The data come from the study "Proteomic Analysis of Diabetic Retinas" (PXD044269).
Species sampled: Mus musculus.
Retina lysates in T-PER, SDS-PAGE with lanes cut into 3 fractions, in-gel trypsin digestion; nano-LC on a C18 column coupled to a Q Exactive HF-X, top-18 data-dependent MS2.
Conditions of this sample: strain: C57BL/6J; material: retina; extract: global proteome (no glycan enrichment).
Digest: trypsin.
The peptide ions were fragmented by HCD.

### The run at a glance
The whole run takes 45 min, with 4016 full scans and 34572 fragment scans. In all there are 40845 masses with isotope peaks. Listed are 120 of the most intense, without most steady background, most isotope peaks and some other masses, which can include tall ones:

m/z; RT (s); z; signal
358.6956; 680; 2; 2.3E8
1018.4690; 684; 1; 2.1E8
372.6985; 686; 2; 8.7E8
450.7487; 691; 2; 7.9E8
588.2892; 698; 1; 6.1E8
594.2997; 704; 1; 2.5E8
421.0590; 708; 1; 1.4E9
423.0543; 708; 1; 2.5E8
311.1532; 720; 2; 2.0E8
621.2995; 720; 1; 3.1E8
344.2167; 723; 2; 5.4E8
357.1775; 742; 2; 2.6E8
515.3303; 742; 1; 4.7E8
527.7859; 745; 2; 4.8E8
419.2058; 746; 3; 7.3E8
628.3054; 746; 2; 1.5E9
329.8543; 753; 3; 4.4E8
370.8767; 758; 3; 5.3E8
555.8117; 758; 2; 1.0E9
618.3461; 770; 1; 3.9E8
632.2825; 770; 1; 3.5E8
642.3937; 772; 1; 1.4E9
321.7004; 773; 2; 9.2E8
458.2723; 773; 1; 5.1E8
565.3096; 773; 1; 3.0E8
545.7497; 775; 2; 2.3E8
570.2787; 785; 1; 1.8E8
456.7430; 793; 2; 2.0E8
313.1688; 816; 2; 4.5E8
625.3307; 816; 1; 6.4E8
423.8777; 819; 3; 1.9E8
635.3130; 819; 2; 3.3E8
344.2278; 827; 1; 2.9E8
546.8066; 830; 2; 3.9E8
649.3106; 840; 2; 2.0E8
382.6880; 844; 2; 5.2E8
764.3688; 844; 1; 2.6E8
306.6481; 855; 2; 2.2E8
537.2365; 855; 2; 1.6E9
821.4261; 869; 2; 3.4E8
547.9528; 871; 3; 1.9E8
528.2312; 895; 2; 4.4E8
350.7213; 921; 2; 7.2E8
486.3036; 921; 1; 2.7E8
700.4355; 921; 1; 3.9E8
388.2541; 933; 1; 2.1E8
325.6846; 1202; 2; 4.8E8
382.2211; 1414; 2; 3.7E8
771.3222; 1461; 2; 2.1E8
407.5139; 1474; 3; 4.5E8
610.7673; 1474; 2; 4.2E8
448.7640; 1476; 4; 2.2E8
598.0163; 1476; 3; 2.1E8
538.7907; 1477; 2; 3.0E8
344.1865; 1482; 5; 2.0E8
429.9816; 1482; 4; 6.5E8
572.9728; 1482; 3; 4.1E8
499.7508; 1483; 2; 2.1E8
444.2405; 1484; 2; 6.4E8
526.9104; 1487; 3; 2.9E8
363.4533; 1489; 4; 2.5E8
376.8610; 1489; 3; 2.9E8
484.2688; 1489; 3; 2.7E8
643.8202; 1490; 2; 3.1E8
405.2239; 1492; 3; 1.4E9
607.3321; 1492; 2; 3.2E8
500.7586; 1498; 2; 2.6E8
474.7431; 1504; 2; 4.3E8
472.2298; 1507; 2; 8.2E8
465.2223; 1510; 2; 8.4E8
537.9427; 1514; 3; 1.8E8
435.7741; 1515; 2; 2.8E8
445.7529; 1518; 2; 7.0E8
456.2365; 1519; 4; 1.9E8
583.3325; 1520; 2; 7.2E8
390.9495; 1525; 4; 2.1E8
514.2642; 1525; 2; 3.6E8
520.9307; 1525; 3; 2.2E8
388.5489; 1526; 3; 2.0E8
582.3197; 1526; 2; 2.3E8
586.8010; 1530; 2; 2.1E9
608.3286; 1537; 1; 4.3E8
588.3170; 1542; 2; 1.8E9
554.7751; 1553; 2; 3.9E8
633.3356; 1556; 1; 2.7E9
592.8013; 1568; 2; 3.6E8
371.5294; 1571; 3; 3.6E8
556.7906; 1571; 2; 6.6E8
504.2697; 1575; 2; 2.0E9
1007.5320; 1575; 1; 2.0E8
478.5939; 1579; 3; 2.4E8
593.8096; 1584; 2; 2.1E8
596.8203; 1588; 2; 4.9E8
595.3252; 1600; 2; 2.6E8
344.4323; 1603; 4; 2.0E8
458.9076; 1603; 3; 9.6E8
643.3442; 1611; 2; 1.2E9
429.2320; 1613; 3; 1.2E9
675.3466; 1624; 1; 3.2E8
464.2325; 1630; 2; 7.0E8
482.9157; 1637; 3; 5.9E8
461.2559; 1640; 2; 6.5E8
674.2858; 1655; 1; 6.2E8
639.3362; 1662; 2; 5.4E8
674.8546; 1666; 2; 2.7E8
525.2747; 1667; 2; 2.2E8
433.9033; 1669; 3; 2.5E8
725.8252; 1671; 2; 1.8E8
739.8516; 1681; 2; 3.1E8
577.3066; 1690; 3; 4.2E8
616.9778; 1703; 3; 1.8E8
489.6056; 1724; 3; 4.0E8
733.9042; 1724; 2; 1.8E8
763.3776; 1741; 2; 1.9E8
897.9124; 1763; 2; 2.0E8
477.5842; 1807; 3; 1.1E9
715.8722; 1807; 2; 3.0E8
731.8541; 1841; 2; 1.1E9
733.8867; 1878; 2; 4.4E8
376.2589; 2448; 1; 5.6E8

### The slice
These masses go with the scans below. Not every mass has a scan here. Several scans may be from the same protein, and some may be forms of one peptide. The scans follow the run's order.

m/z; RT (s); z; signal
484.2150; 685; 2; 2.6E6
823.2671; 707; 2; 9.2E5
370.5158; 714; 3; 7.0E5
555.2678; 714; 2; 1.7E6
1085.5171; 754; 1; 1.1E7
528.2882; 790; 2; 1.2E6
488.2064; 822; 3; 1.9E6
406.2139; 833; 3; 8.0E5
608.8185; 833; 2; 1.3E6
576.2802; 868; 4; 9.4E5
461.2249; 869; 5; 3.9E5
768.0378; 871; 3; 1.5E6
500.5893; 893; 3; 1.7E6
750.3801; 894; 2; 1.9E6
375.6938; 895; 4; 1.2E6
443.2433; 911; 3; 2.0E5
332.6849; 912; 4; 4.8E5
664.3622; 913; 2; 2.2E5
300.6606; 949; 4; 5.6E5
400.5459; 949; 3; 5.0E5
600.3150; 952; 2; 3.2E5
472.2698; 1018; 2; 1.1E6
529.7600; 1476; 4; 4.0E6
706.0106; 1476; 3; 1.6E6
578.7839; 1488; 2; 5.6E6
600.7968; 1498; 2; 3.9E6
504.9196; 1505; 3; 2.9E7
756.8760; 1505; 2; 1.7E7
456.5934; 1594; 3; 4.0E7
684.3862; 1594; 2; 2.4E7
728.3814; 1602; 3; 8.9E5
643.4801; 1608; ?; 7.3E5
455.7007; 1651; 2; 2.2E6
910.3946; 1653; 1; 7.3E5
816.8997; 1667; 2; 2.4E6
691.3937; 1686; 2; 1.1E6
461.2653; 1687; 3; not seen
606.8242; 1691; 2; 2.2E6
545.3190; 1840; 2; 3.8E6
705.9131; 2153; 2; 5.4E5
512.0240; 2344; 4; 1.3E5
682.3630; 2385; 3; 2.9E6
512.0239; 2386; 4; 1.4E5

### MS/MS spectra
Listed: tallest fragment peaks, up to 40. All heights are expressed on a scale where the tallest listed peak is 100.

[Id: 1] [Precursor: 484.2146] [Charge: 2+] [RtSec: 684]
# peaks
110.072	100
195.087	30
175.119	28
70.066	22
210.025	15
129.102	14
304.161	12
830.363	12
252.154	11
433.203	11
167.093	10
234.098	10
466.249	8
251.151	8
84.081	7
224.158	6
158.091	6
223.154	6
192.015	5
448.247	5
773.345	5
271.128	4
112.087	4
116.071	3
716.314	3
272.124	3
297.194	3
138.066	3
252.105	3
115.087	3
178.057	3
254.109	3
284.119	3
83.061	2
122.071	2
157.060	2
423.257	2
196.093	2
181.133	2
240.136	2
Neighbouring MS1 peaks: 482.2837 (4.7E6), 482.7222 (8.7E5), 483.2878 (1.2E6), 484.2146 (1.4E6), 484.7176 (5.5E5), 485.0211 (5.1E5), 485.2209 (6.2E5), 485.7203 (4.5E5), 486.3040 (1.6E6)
Ion assignments:
- y(1), 175.119
- y(2), 304.161
- y(3), 433.203
- y(6), 716.314
- y(7), 773.345
- y(8), 830.363
- b(2), 195.087
- b(3), 252.105
- y(1)-NH3, 158.091
- b(3)-H2O, 234.098
- a(2), 167.093
- immonium P, 70.066
- immonium H, 110.072
- immonium R-NH3, 112.087
- b(2) isotope, 196.093
Putative IDs: {"HGGPADEER": 0.99}
From: Superoxide dismutase [Cu-Zn] (Sod1, P08228)

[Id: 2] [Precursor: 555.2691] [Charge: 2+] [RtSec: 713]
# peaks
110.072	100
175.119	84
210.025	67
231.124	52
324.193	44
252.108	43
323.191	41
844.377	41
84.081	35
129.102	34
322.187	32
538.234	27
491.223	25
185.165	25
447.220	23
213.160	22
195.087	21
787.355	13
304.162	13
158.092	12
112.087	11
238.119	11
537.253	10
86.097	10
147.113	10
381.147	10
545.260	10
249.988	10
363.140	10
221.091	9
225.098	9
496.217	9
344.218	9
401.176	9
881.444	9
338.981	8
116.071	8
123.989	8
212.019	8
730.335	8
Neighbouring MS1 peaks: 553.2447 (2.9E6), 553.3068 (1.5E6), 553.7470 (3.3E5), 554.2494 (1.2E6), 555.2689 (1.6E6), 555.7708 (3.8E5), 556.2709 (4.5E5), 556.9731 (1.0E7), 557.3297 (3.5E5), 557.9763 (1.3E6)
Ion assignments:
- y(1), 175.119
- y(2), 304.162
- y(3), 447.220
- y(6), 730.335
- y(7), 787.355
- y(8), 844.377
- y(9)^2, 491.223
- y(1)-NH3, 158.092
- internal-HGG, 252.108
- immonium K-NH3, 84.081
- immonium H, 110.072
- immonium R-NH3, 112.087
Putative IDs: {"KHGGPADE(+14.02)ER": 0.85}
From: Superoxide dismutase [Cu-Zn] (Sod1, P08228)

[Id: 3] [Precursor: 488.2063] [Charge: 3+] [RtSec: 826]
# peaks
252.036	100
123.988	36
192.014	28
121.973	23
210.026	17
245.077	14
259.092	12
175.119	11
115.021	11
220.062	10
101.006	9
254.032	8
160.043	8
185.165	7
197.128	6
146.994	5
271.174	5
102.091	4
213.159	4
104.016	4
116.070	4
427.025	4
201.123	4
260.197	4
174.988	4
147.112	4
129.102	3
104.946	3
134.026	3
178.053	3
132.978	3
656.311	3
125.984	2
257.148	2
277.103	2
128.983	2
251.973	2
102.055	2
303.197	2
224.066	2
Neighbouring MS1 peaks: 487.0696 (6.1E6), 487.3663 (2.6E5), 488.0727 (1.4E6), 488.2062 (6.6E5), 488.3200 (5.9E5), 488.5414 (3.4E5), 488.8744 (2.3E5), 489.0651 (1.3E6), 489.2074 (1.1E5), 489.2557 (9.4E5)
Ion assignments: nothing assigned
Putative IDs: no reliable match

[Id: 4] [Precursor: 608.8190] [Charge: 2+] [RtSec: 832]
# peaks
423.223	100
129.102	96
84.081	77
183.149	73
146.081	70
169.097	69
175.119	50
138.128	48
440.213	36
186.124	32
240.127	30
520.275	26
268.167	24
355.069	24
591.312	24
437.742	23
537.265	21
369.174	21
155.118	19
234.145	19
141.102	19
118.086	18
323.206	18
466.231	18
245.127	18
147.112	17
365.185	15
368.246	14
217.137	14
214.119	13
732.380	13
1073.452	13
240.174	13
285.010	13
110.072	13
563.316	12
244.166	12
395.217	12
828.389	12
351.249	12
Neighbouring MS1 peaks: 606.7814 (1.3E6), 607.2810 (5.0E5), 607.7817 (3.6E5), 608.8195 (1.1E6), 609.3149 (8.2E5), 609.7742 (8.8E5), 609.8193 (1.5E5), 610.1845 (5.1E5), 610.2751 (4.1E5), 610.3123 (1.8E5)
Ion assignments:
- y(1), 175.119
- y(7)^2, 437.742
- b(2), 214.119
- b(7), 828.389
- a(2), 186.124
Putative IDs: {"VNEAREELTR": 0.90}
From: ADP-ribosylation factor 2 (Arf2, Q8BSL7)

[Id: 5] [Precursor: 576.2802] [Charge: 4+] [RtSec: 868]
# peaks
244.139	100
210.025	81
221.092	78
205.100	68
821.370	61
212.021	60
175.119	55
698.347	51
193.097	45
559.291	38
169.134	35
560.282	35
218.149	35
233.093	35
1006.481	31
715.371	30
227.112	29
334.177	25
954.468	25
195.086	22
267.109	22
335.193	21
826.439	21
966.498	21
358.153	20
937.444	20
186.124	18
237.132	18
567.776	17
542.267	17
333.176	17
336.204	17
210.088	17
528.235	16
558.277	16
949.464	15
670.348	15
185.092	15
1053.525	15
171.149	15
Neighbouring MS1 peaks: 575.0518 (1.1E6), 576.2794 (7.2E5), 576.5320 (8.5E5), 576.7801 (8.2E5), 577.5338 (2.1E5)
Ion assignments:
- y(3), 335.193
- y(8), 821.370
- y(9), 949.464
- y(10), 1006.481
- y(11)^2, 560.282
- b(2), 233.093
- a(2), 205.100
- internal-VVH, 336.204
Putative IDs: {"TMVVHEKQDDLGKGGNEESTK": 0.90}
From: Superoxide dismutase [Cu-Zn] (Sod1, P08228)

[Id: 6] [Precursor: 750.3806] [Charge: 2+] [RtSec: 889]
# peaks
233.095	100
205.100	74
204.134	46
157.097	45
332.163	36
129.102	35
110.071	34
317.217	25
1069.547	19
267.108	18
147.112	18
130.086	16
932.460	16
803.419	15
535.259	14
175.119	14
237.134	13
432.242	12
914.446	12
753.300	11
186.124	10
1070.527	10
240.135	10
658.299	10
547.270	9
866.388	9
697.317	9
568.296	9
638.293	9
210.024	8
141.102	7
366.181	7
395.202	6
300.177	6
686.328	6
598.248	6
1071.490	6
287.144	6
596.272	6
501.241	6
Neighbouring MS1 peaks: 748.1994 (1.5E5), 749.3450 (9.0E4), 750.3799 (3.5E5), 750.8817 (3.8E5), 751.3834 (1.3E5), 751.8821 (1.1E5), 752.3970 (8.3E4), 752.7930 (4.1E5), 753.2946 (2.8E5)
Ion assignments:
- y(1), 147.112
- y(2), 204.134
- y(3), 317.217
- y(4), 432.242
- y(5), 547.270
- y(7), 803.419
- y(8), 932.460
- y(9), 1069.547
- y(9)^2, 535.259
- b(2), 233.095
- b(3), 332.163
- b(5), 568.296
- y(1)-H2O, 129.102
- y(1)-NH3, 130.086
- y(2)-H2O, 186.124
- y(6)-NH3, 658.299
- y(8)-H2O, 914.446
- a(2), 205.100
- internal-VH, 237.134
- internal-HE, 267.108
- internal-HEK, 395.202
- immonium H, 110.071
Putative IDs: {"TMVVHEKQDDLGK": 0.99}
From: Superoxide dismutase [Cu-Zn] (Sod1, P08228)

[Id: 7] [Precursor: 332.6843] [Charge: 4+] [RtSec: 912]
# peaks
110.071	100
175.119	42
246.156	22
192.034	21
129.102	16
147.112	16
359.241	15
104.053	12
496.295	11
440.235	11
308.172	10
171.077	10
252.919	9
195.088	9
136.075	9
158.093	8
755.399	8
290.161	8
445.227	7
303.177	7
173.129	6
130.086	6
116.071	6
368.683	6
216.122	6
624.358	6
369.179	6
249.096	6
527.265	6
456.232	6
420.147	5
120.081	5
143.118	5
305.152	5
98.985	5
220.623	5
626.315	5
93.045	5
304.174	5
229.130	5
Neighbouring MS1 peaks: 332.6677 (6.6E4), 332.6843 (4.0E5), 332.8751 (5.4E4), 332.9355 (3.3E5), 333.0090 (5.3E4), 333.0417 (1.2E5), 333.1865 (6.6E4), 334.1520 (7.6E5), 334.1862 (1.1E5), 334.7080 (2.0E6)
Ion assignments:
- y(1), 175.119
- y(2), 246.156
- y(3), 359.241
- y(4), 496.295
- y(5), 624.358
- y(6), 755.399
- y(1)-NH3, 158.093
- y(2)-NH3, 229.130
- internal-HG, 195.088
- internal-HGI, 308.172
- immonium M, 104.053
- immonium H, 110.071
Putative IDs: {"KHGIHMQHIAR": 0.99}
From: Low molecular weight phosphotyrosine protein phosphatase (Acp1, Q9D358)

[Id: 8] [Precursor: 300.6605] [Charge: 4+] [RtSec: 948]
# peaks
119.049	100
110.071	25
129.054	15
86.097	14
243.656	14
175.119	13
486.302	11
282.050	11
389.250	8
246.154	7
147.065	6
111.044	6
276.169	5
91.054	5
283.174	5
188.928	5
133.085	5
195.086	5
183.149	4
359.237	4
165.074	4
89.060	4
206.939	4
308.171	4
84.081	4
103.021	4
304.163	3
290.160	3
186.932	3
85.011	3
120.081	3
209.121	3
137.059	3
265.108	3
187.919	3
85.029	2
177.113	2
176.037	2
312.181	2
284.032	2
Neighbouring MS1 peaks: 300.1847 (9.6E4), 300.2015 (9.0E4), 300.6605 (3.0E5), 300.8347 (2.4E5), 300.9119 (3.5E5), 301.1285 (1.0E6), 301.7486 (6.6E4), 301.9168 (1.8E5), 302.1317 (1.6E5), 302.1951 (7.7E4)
Relative to scan 7, the neutral mass is about 128.10 Da lighter. Recurring here: that scan's y(1), y(2) and y(3).
Ion assignments:
- y(1), 175.119
- y(2), 246.154
- y(3), 359.237
- b(2), 195.086
- b(3), 308.171
- y(5)-NH3^2, 304.163
- b(3)-H2O, 290.160
- immonium L/I, 86.097
- immonium H, 110.071
Putative IDs: {"HGIHMQHIAR": 0.99}
From: Low molecular weight phosphotyrosine protein phosphatase (Acp1, Q9D358)

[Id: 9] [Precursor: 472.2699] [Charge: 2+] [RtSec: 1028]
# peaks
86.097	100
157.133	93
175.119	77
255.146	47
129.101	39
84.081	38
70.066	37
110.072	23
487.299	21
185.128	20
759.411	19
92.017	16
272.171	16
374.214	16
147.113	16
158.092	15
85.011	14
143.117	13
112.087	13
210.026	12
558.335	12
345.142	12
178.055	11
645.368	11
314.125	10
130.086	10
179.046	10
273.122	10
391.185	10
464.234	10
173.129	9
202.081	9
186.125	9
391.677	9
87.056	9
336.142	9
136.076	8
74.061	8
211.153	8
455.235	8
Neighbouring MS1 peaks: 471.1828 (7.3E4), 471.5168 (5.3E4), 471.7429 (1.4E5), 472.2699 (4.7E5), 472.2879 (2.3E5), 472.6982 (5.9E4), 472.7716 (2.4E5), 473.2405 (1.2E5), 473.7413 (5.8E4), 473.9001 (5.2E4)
Ion assignments:
- y(1), 175.119
- y(3), 374.214
- y(4), 487.299
- y(5), 558.335
- y(6), 645.368
- y(7), 759.411
- b(2), 185.128
- y(1)-NH3, 158.092
- a(2), 157.133
- internal-NS, 202.081
- immonium L/I, 86.097
- immonium N, 87.056
- immonium R-NH3, 112.087
Putative IDs: {"AINSALAQR": 0.99}
From: Transcription initiation factor IIA subunit 2 (Gtf2a2, Q80ZM7)

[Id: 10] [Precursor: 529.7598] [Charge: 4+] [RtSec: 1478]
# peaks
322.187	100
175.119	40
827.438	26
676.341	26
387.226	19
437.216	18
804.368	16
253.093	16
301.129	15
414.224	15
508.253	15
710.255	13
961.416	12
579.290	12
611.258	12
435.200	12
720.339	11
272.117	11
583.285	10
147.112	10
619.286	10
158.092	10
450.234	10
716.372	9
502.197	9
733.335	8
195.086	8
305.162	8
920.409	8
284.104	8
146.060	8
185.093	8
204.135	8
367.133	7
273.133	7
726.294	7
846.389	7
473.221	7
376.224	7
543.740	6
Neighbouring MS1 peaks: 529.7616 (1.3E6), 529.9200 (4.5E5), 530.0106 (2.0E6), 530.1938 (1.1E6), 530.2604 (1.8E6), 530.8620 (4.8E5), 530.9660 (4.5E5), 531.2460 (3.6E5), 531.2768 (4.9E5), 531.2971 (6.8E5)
Ion assignments:
- y(1), 147.112
- y(2), 204.135
- y(4), 376.224
- b(2), 195.086
- b(10)^2, 543.740
Putative IDs: {"HGGPADEERHVGDLGNVTAGK": 0.90}
From: Superoxide dismutase [Cu-Zn] (Sod1, P08228)

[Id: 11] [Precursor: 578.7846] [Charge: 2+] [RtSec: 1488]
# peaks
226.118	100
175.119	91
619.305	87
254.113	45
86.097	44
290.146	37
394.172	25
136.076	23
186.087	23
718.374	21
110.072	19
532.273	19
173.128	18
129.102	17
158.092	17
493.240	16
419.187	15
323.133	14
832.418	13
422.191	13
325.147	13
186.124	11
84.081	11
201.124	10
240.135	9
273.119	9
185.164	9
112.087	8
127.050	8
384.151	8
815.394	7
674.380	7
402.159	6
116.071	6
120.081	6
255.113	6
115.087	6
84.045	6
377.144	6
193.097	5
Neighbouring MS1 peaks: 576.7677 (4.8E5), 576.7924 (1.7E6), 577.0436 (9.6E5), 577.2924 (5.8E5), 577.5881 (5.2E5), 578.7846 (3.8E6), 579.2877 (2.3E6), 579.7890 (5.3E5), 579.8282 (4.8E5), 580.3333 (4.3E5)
Ion assignments:
- y(1), 175.119
- y(2), 290.146
- y(3), 419.187
- y(4), 532.273
- y(5), 619.305
- y(6), 718.374
- y(7), 832.418
- b(3), 254.113
- b(4), 325.147
- y(1)-NH3, 158.092
- y(2)-NH3, 273.119
- y(3)-NH3, 402.159
- y(7)-NH3, 815.394
- a(2), 127.050
- a(3), 226.118
- internal-SI-CO, 173.128
- internal-AN, 186.087
- internal-SI, 201.124
- immonium E-H2O, 84.045
- immonium L/I, 86.097
- immonium R-NH3, 112.087
Putative IDs: {"D(-18.01)GVANVSIEDR": 0.85}
From: Superoxide dismutase [Cu-Zn] (Sod1, P08228)

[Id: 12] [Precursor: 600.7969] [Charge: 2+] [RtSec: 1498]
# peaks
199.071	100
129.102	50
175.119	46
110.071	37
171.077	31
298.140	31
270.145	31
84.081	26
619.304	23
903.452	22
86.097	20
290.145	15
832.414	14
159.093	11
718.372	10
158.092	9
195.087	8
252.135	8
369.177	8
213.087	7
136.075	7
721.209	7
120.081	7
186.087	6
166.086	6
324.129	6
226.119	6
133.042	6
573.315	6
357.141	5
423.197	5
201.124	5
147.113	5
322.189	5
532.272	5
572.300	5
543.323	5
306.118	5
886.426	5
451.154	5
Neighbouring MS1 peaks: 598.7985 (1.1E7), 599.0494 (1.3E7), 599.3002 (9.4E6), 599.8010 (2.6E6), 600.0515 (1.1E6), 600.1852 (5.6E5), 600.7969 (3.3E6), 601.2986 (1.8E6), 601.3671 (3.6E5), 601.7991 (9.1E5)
Compared with scan 11, this peptide measures about 44.02 Da heavier. Recurring here: that scan's y(1), y(2), y(4), y(5), y(6) and y(7). Moved by the same mass: scan 11's b(3) to 298.140, b(4) to 369.177.
Ion assignments:
- y(1), 175.119
- y(2), 290.145
- y(4), 532.272
- y(5), 619.304
- y(6), 718.372
- y(7), 832.414
- y(8), 903.452
- b(2), 199.071
- b(3), 298.140
- b(4), 369.177
- y(1)-NH3, 158.092
- y(8)-NH3, 886.426
- a(2), 171.077
- a(3), 270.145
- internal-AN, 186.087
- internal-SI, 201.124
- immonium L/I, 86.097
Putative IDs: {"(+26.02)-DGVANVSIEDR": 0.85}
From: Superoxide dismutase [Cu-Zn] (Sod1, P08228)

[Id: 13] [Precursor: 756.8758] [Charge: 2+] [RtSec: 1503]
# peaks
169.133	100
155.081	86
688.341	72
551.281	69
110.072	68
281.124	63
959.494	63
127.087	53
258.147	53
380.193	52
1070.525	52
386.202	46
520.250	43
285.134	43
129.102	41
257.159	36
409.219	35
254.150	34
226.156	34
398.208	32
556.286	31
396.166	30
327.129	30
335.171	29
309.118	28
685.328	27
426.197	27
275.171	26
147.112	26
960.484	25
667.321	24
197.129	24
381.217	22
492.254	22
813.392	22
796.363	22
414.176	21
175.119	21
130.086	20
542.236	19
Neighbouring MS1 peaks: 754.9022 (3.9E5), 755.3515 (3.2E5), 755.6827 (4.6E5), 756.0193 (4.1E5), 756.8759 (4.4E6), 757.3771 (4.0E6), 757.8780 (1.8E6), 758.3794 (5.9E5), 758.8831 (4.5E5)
Ion assignments:
- y(1), 147.112
- y(2), 275.171
- y(4), 551.281
- y(5), 688.341
- y(8), 959.494
- b(4), 327.129
- b(5), 426.197
- y(1)-H2O, 129.102
- y(1)-NH3, 130.086
- y(2)-H2O, 257.159
- y(2)-NH3, 258.147
- y(3)-H2O, 386.202
- y(9)-NH3, 1070.525
- b(4)-H2O, 309.118
- internal-GPV, 254.150
- internal-HFE-H2O, 396.166
- internal-GTIH, 409.219
- internal-HFE, 414.176
- internal-HFEQ, 542.236
- immonium H, 110.072
Putative IDs: {"GDGPVQGTIHFEQK": 0.99}
From: Superoxide dismutase [Cu-Zn] (Sod1, P08228)

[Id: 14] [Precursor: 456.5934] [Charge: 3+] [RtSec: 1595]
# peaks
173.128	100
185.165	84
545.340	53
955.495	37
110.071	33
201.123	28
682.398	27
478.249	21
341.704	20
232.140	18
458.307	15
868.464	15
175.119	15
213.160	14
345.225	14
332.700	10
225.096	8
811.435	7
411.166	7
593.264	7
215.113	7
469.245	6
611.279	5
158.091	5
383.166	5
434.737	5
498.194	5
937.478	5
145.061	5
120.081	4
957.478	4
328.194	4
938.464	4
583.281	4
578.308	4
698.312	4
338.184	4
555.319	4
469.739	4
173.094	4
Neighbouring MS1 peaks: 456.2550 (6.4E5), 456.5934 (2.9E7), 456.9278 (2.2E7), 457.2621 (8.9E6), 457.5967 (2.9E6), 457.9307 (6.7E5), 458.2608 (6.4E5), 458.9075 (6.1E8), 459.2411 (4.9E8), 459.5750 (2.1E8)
Ion assignments:
- y(1), 175.119
- y(2), 232.140
- y(3), 345.225
- y(4), 458.307
- y(5), 545.340
- y(6), 682.398
- y(6)^2, 341.704
- y(7), 811.435
- y(8), 868.464
- y(8)^2, 434.737
- y(9), 955.495
- y(9)^2, 478.249
- y(11)^2, 578.308
- b(2), 213.160
- y(1)-NH3, 158.091
- y(2)-NH3, 215.113
- y(3)-NH3, 328.194
- y(6)-H2O^2, 332.700
- y(9)-H2O, 937.478
- y(9)-NH3, 938.464
- y(9)-H2O^2, 469.245
- y(9)-NH3^2, 469.739
- a(2), 185.165
- internal-SG, 145.061
- internal-IS-CO, 173.128
- internal-IS, 201.123
- internal-HS, 225.096
- internal-HSI, 338.184
- immonium H, 110.071
Putative IDs: {"VISLSGEHSIIGR": 0.99}
From: Superoxide dismutase [Cu-Zn] (Sod1, P08228)

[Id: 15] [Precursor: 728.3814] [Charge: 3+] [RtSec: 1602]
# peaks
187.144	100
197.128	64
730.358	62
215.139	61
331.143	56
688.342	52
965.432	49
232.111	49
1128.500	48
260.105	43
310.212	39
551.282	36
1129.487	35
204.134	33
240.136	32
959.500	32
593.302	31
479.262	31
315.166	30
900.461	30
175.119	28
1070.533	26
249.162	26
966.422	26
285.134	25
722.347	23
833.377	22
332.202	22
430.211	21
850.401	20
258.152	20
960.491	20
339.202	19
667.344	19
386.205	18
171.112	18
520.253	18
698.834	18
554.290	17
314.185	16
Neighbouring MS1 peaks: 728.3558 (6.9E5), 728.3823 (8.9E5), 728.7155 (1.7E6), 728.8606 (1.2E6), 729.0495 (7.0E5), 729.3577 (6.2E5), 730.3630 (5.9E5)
Relative to scan 13, this peptide measures about 670.39 Da heavier. The peaks in common include scan 13's y(4), y(5) and y(8).
Ion assignments:
- y(4), 551.282
- y(5), 688.342
- y(8), 959.500
- b(2), 171.112
- b(3), 331.143
- b(4), 430.211
- b(9), 900.461
- y(3)-H2O, 386.205
- y(9)-NH3, 1070.533
Putative IDs: {"AVC(+57.02)VLKGDGPVQGTIHFEQK": 0.90}
From: Superoxide dismutase [Cu-Zn] (Sod1, P08228)

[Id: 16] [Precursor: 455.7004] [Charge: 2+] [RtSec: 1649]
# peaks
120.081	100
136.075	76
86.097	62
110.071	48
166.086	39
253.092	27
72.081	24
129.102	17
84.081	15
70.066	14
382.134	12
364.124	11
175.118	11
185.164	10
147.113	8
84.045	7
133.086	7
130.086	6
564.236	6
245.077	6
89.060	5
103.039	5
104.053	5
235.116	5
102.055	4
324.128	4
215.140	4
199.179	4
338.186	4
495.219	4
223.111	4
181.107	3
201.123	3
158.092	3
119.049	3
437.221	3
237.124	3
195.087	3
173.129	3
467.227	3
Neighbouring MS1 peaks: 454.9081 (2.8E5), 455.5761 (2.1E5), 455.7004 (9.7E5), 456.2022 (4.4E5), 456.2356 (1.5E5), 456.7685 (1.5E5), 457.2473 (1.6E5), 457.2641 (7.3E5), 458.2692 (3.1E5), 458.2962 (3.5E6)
Ion assignments:
- y(1), 166.086
- b(2), 253.092
- b(3), 382.134
- b(4), 495.219
- b(3)-H2O, 364.124
- b(5)-H2O, 564.236
- a(4), 467.227
- internal-LS-CO, 173.129
- internal-LS, 201.123
- internal-DE, 245.077
- immonium E-H2O, 84.045
- immonium L/I, 86.097
- immonium E, 102.055
- immonium H, 110.071
- immonium F, 120.081
- immonium Y, 136.075
Putative IDs: {"HDELSYF": 0.95}
From: Cystatin-B (Cstb, Q62426)

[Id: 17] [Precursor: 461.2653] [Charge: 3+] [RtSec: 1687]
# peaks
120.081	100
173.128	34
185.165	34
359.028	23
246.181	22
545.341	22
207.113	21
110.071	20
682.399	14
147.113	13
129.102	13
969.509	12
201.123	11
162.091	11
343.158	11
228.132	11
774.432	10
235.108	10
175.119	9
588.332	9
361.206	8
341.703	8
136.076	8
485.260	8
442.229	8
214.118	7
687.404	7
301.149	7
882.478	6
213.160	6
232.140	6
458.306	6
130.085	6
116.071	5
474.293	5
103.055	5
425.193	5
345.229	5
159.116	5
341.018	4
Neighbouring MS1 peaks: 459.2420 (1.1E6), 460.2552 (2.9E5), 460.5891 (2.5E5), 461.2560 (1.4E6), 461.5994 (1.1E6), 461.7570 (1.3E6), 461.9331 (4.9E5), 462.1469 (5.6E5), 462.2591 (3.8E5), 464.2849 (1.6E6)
Relative to scan 14, this peptide measures about 14.02 Da heavier. The peaks in common include scan 14's b(2), y(1), y(2), y(4), y(5), y(6) and y(6)^2. Shifted by that mass, divided by the ion's charge: that scan's y(8) to 882.478, y(9) to 969.509, y(9)^2 to 485.260.
Ion assignments:
- y(1), 175.119
- y(2), 232.140
- y(4), 458.306
- y(5), 545.341
- y(6), 682.399
- y(6)^2, 341.703
- y(8), 882.478
- y(9), 969.509
- y(9)^2, 485.260
- b(2), 213.160
- a(2), 185.165
- immonium H, 110.071
Putative IDs: {"VISLSGE(+14.02)HSIIGR": 0.90}
From: Superoxide dismutase [Cu-Zn] (Sod1, P08228)

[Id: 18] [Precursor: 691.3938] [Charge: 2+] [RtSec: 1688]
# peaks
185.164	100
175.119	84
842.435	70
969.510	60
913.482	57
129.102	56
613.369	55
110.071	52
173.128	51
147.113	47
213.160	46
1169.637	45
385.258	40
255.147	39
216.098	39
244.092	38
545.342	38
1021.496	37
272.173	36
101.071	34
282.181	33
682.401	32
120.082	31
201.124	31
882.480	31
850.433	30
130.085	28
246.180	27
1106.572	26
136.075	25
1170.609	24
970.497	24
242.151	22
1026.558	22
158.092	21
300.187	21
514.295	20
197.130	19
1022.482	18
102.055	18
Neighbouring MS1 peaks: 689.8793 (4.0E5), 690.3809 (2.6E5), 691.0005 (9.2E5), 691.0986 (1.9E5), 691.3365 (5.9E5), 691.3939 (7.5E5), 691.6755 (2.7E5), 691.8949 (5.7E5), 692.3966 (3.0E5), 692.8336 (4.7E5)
Same neutral mass as scan 17, at another charge and at about the same time. Shared peaks include that scan's b(2), y(1), y(5), y(6), y(8) and y(9).
Ion assignments:
- y(1), 175.119
- y(5), 545.342
- y(6), 682.401
- y(8), 882.480
- y(9), 969.510
- y(11), 1169.637
- b(2), 213.160
- b(3), 300.187
- y(1)-NH3, 158.092
- b(3)-H2O, 282.181
- a(2), 185.164
- immonium H, 110.071
Putative IDs: {"VISLSGE(+14.02)HSIIGR": 0.90}
From: Superoxide dismutase [Cu-Zn] (Sod1, P08228)

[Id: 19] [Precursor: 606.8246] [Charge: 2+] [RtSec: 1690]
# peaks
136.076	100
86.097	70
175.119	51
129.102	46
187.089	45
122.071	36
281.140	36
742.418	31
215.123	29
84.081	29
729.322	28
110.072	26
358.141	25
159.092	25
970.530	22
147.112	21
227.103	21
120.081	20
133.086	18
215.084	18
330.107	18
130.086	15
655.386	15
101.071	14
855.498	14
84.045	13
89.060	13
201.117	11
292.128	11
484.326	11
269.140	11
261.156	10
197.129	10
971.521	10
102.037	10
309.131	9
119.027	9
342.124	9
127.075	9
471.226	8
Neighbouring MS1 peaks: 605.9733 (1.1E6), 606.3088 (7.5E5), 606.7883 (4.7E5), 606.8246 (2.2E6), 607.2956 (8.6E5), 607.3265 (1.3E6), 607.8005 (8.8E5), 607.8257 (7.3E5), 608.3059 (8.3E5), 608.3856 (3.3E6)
Ion assignments:
- y(1), 175.119
- y(4), 484.326
- y(6), 655.386
- y(7), 742.418
- y(8), 855.498
- b(3), 358.141
- b(4), 471.226
- b(7), 729.322
- b(2)-CH4SO, 197.129
- immonium L/I, 86.097
Putative IDs: {"M(+15.99)ID(-18.01)LSGNPVLR": 0.35}
From: CDP-diacylglycerol--inositol 3-phosphatidyltransferase (Cdipt, Q8VDP6), if the peptide is right

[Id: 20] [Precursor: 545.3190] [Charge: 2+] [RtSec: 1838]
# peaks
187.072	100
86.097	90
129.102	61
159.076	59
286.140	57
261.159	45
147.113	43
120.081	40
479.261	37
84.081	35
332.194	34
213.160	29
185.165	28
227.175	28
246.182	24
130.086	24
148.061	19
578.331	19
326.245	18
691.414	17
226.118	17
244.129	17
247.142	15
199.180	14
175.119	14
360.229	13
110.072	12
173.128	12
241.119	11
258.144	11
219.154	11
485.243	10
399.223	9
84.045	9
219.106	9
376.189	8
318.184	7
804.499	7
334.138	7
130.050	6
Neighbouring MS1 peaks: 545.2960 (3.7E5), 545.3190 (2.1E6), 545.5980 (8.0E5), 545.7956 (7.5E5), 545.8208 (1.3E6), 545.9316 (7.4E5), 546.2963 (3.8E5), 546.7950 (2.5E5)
Ion assignments:
- y(1), 147.113
- y(2), 261.159
- y(3), 332.194
- y(4), 479.261
- y(5), 578.331
- y(6), 691.414
- y(7), 804.499
- b(2), 187.072
- b(3), 286.140
- b(4), 399.223
- y(1)-H2O, 129.102
- y(1)-NH3, 130.086
- y(2)-NH3, 244.129
- a(2), 159.076
- a(3), 258.144
- internal-VL-CO, 185.165
- internal-LL-CO, 199.180
- internal-VL, 213.160
- internal-LL, 227.175
- internal-VF, 247.142
- internal-VFA, 318.184
- internal-VLL, 326.245
- internal-LVF, 360.229
- immonium K-NH3, 84.081
- immonium L/I, 86.097
- immonium F, 120.081
Putative IDs: {"DAVLLVFANK": 0.99}
From: ADP-ribosylation factor 1 (Arf1, P84078) (or a close relative)

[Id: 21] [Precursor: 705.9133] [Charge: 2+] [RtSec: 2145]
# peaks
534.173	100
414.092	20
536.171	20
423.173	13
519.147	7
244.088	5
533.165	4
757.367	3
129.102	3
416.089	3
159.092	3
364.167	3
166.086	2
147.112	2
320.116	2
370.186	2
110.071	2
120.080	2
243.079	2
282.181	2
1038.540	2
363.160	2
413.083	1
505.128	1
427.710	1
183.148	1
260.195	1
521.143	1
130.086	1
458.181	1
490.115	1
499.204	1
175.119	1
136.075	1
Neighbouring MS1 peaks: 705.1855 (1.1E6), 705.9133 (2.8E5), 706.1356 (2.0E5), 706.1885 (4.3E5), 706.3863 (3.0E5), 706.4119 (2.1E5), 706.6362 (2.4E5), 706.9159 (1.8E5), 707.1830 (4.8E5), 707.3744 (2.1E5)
Ion assignments:
- y(1), 147.112
- y(2), 260.195
- b(7), 757.367
- b(10), 1038.540
- y(1)-H2O, 129.102
- y(1)-NH3, 130.086
- immonium W, 159.092
Putative IDs: {"M(+15.99)GLWVT(-18.01)APIALLK": 0.35}
From: CDP-diacylglycerol--inositol 3-phosphatidyltransferase (Cdipt, Q8VDP6), if the peptide is right

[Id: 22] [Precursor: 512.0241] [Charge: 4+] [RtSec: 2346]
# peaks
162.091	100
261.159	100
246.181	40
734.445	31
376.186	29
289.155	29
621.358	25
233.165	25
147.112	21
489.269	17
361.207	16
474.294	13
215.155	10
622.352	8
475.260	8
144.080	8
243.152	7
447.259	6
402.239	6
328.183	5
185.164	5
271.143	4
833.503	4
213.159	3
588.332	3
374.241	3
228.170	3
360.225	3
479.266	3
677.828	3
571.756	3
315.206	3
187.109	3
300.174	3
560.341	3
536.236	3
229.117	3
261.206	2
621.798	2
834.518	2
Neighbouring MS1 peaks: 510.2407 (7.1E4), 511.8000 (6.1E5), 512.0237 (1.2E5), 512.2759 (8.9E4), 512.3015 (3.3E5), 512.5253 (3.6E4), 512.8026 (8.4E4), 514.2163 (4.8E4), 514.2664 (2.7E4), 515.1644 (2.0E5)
Ion assignments: nothing assigned
Putative IDs: unknown

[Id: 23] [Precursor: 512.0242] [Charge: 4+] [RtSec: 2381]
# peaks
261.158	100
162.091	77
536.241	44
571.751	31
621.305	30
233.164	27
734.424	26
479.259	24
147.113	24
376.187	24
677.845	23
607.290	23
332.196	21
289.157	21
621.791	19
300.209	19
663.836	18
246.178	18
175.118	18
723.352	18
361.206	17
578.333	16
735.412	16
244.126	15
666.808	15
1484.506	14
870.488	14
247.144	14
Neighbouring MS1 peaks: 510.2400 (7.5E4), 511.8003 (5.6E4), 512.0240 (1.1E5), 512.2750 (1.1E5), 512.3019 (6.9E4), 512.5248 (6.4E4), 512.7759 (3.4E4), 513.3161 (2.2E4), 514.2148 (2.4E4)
Ion assignments:
- y(1), 147.113
- y(2), 261.158
- y(3), 332.196
- y(4), 479.259
- y(5), 578.333
- b(9)^2, 536.241
- b(10)^2, 571.751
- b(11)^2, 621.305
- b(12)^2, 677.845
- y(2)-NH3, 244.126
- internal-VF, 247.144
Putative IDs: {"M(+15.99)LAEDELRD(-18.01)AVLLVFANK": 0.30, "M(+15.99)LAED(-18.01)ELRDAVLLVFANK": 0.30, "M(+15.99)LAE(-18.01)DELRDAVLLVFANK": 0.15, "M(+15.99)LAEDE(-18.01)LRDAVLLVFANK": 0.15}
From: ADP-ribosylation factor 1 (Arf1, P84078) (or a close relative)

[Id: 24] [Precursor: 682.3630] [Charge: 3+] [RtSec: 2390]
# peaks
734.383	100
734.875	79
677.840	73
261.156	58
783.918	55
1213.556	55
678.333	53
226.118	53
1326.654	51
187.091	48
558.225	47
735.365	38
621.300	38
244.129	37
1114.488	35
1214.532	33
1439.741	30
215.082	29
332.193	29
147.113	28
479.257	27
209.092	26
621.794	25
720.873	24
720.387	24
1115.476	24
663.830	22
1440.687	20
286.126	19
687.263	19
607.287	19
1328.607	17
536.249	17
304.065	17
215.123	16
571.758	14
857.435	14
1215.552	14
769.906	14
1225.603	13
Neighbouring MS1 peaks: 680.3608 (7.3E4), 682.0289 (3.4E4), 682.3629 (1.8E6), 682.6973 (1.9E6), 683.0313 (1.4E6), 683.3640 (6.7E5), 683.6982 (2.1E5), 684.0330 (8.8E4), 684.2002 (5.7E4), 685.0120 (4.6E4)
Ion assignments:
- y(1), 147.113
- y(2), 261.156
- y(3), 332.193
- y(4), 479.257
- b(5), 558.225
- b(6), 687.263
- b(9)^2, 536.249
- b(10)^2, 571.758
- b(11)^2, 621.300
- b(12)^2, 677.840
- b(13)^2, 734.383
- b(14)^2, 783.918
- b(15)^2, 857.435
- y(2)-NH3, 244.129
Putative IDs: {"M(+15.99)LAED(-18.01)ELRDAVLLVFANK": 0.40, "M(+15.99)LAE(-18.01)DELRDAVLLVFANK": 0.20, "M(+15.99)LAEDELRD(-18.01)AVLLVFANK": 0.15, "M(+15.99)LAEDE(-18.01)LRDAVLLVFANK": 0.15}
From: ADP-ribosylation factor 1 (Arf1, P84078) (or a close relative)

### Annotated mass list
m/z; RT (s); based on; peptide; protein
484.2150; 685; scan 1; HGGPADEER; Sod1
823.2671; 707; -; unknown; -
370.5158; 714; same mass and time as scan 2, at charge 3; KHGGPADE(+14.02)ER; Sod1
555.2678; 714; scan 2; KHGGPADE(+14.02)ER; Sod1
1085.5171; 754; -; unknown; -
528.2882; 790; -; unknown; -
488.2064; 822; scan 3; unknown; -
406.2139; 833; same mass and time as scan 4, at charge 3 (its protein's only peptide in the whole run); VNEAREELTR; Arf2 (rests on one peptide)
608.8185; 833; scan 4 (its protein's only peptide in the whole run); VNEAREELTR; Arf2 (rests on one peptide)
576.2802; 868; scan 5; TMVVHEKQDDLGKGGNEESTK; Sod1
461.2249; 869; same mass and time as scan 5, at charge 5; TMVVHEKQDDLGKGGNEESTK; Sod1
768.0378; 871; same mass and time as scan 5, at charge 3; TMVVHEKQDDLGKGGNEESTK; Sod1
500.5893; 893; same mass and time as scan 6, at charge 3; TMVVHEKQDDLGK; Sod1
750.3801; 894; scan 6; TMVVHEKQDDLGK; Sod1
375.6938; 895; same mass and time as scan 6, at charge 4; TMVVHEKQDDLGK; Sod1
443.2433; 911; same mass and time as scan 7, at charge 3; KHGIHMQHIAR; Acp1
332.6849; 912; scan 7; KHGIHMQHIAR; Acp1
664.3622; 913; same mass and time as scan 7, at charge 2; KHGIHMQHIAR; Acp1
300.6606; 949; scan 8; HGIHMQHIAR; Acp1
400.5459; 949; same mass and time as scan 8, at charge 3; HGIHMQHIAR; Acp1
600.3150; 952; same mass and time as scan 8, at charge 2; HGIHMQHIAR; Acp1
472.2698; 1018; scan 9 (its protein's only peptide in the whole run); AINSALAQR; Gtf2a2 (rests on one peptide)
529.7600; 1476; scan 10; HGGPADEERHVGDLGNVTAGK; Sod1
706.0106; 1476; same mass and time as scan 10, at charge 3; HGGPADEERHVGDLGNVTAGK; Sod1
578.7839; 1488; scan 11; D(-18.01)GVANVSIEDR; Sod1
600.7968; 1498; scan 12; (+26.02)-DGVANVSIEDR; Sod1
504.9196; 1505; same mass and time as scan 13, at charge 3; GDGPVQGTIHFEQK; Sod1
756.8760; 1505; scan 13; GDGPVQGTIHFEQK; Sod1
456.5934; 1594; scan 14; VISLSGEHSIIGR; Sod1
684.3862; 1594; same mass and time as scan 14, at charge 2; VISLSGEHSIIGR; Sod1
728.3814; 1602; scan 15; AVC(+57.02)VLKGDGPVQGTIHFEQK; Sod1
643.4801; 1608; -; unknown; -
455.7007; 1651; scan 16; HDELSYF; Cstb
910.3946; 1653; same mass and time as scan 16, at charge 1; HDELSYF; Cstb
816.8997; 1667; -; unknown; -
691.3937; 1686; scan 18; VISLSGE(+14.02)HSIIGR; Sod1
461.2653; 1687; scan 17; VISLSGE(+14.02)HSIIGR; Sod1
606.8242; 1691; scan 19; M(+15.99)ID(-18.01)LSGNPVLR (only a guess); Cdipt, if the peptide is right
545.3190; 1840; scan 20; DAVLLVFANK; Arf1 (or a close relative)
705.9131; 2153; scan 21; M(+15.99)GLWVT(-18.01)APIALLK (only a guess); Cdipt, if the peptide is right
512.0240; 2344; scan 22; unknown; -
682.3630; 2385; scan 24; M(+15.99)LAED(-18.01)ELRDAVLLVFANK (site uncertain); Arf1 (or a close relative)
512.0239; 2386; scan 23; M(+15.99)LAEDELRD(-18.01)AVLLVFANK (site uncertain); Arf1 (or a close relative)

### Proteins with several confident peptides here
- Scans 1, 2, 5, 6, 10, 11, 12, 13, 14, 15, 17 and 18: 9 peptides of Superoxide dismutase [Cu-Zn] (Sod1, P08228). These scans cover residues 5-24 and 71-137 of its 154 residues.
- Scans 7 and 8: 2 peptides of Low molecular weight phosphotyrosine protein phosphatase (Acp1, Q9D358). These scans cover residues 66-76 of its 158 residues.
- Scans 20, 23 and 24: 2 peptides of ADP-ribosylation factor 1 (Arf1, P84078). These scans cover residues 110-127 of its 181 residues. Each could also come from a close relative.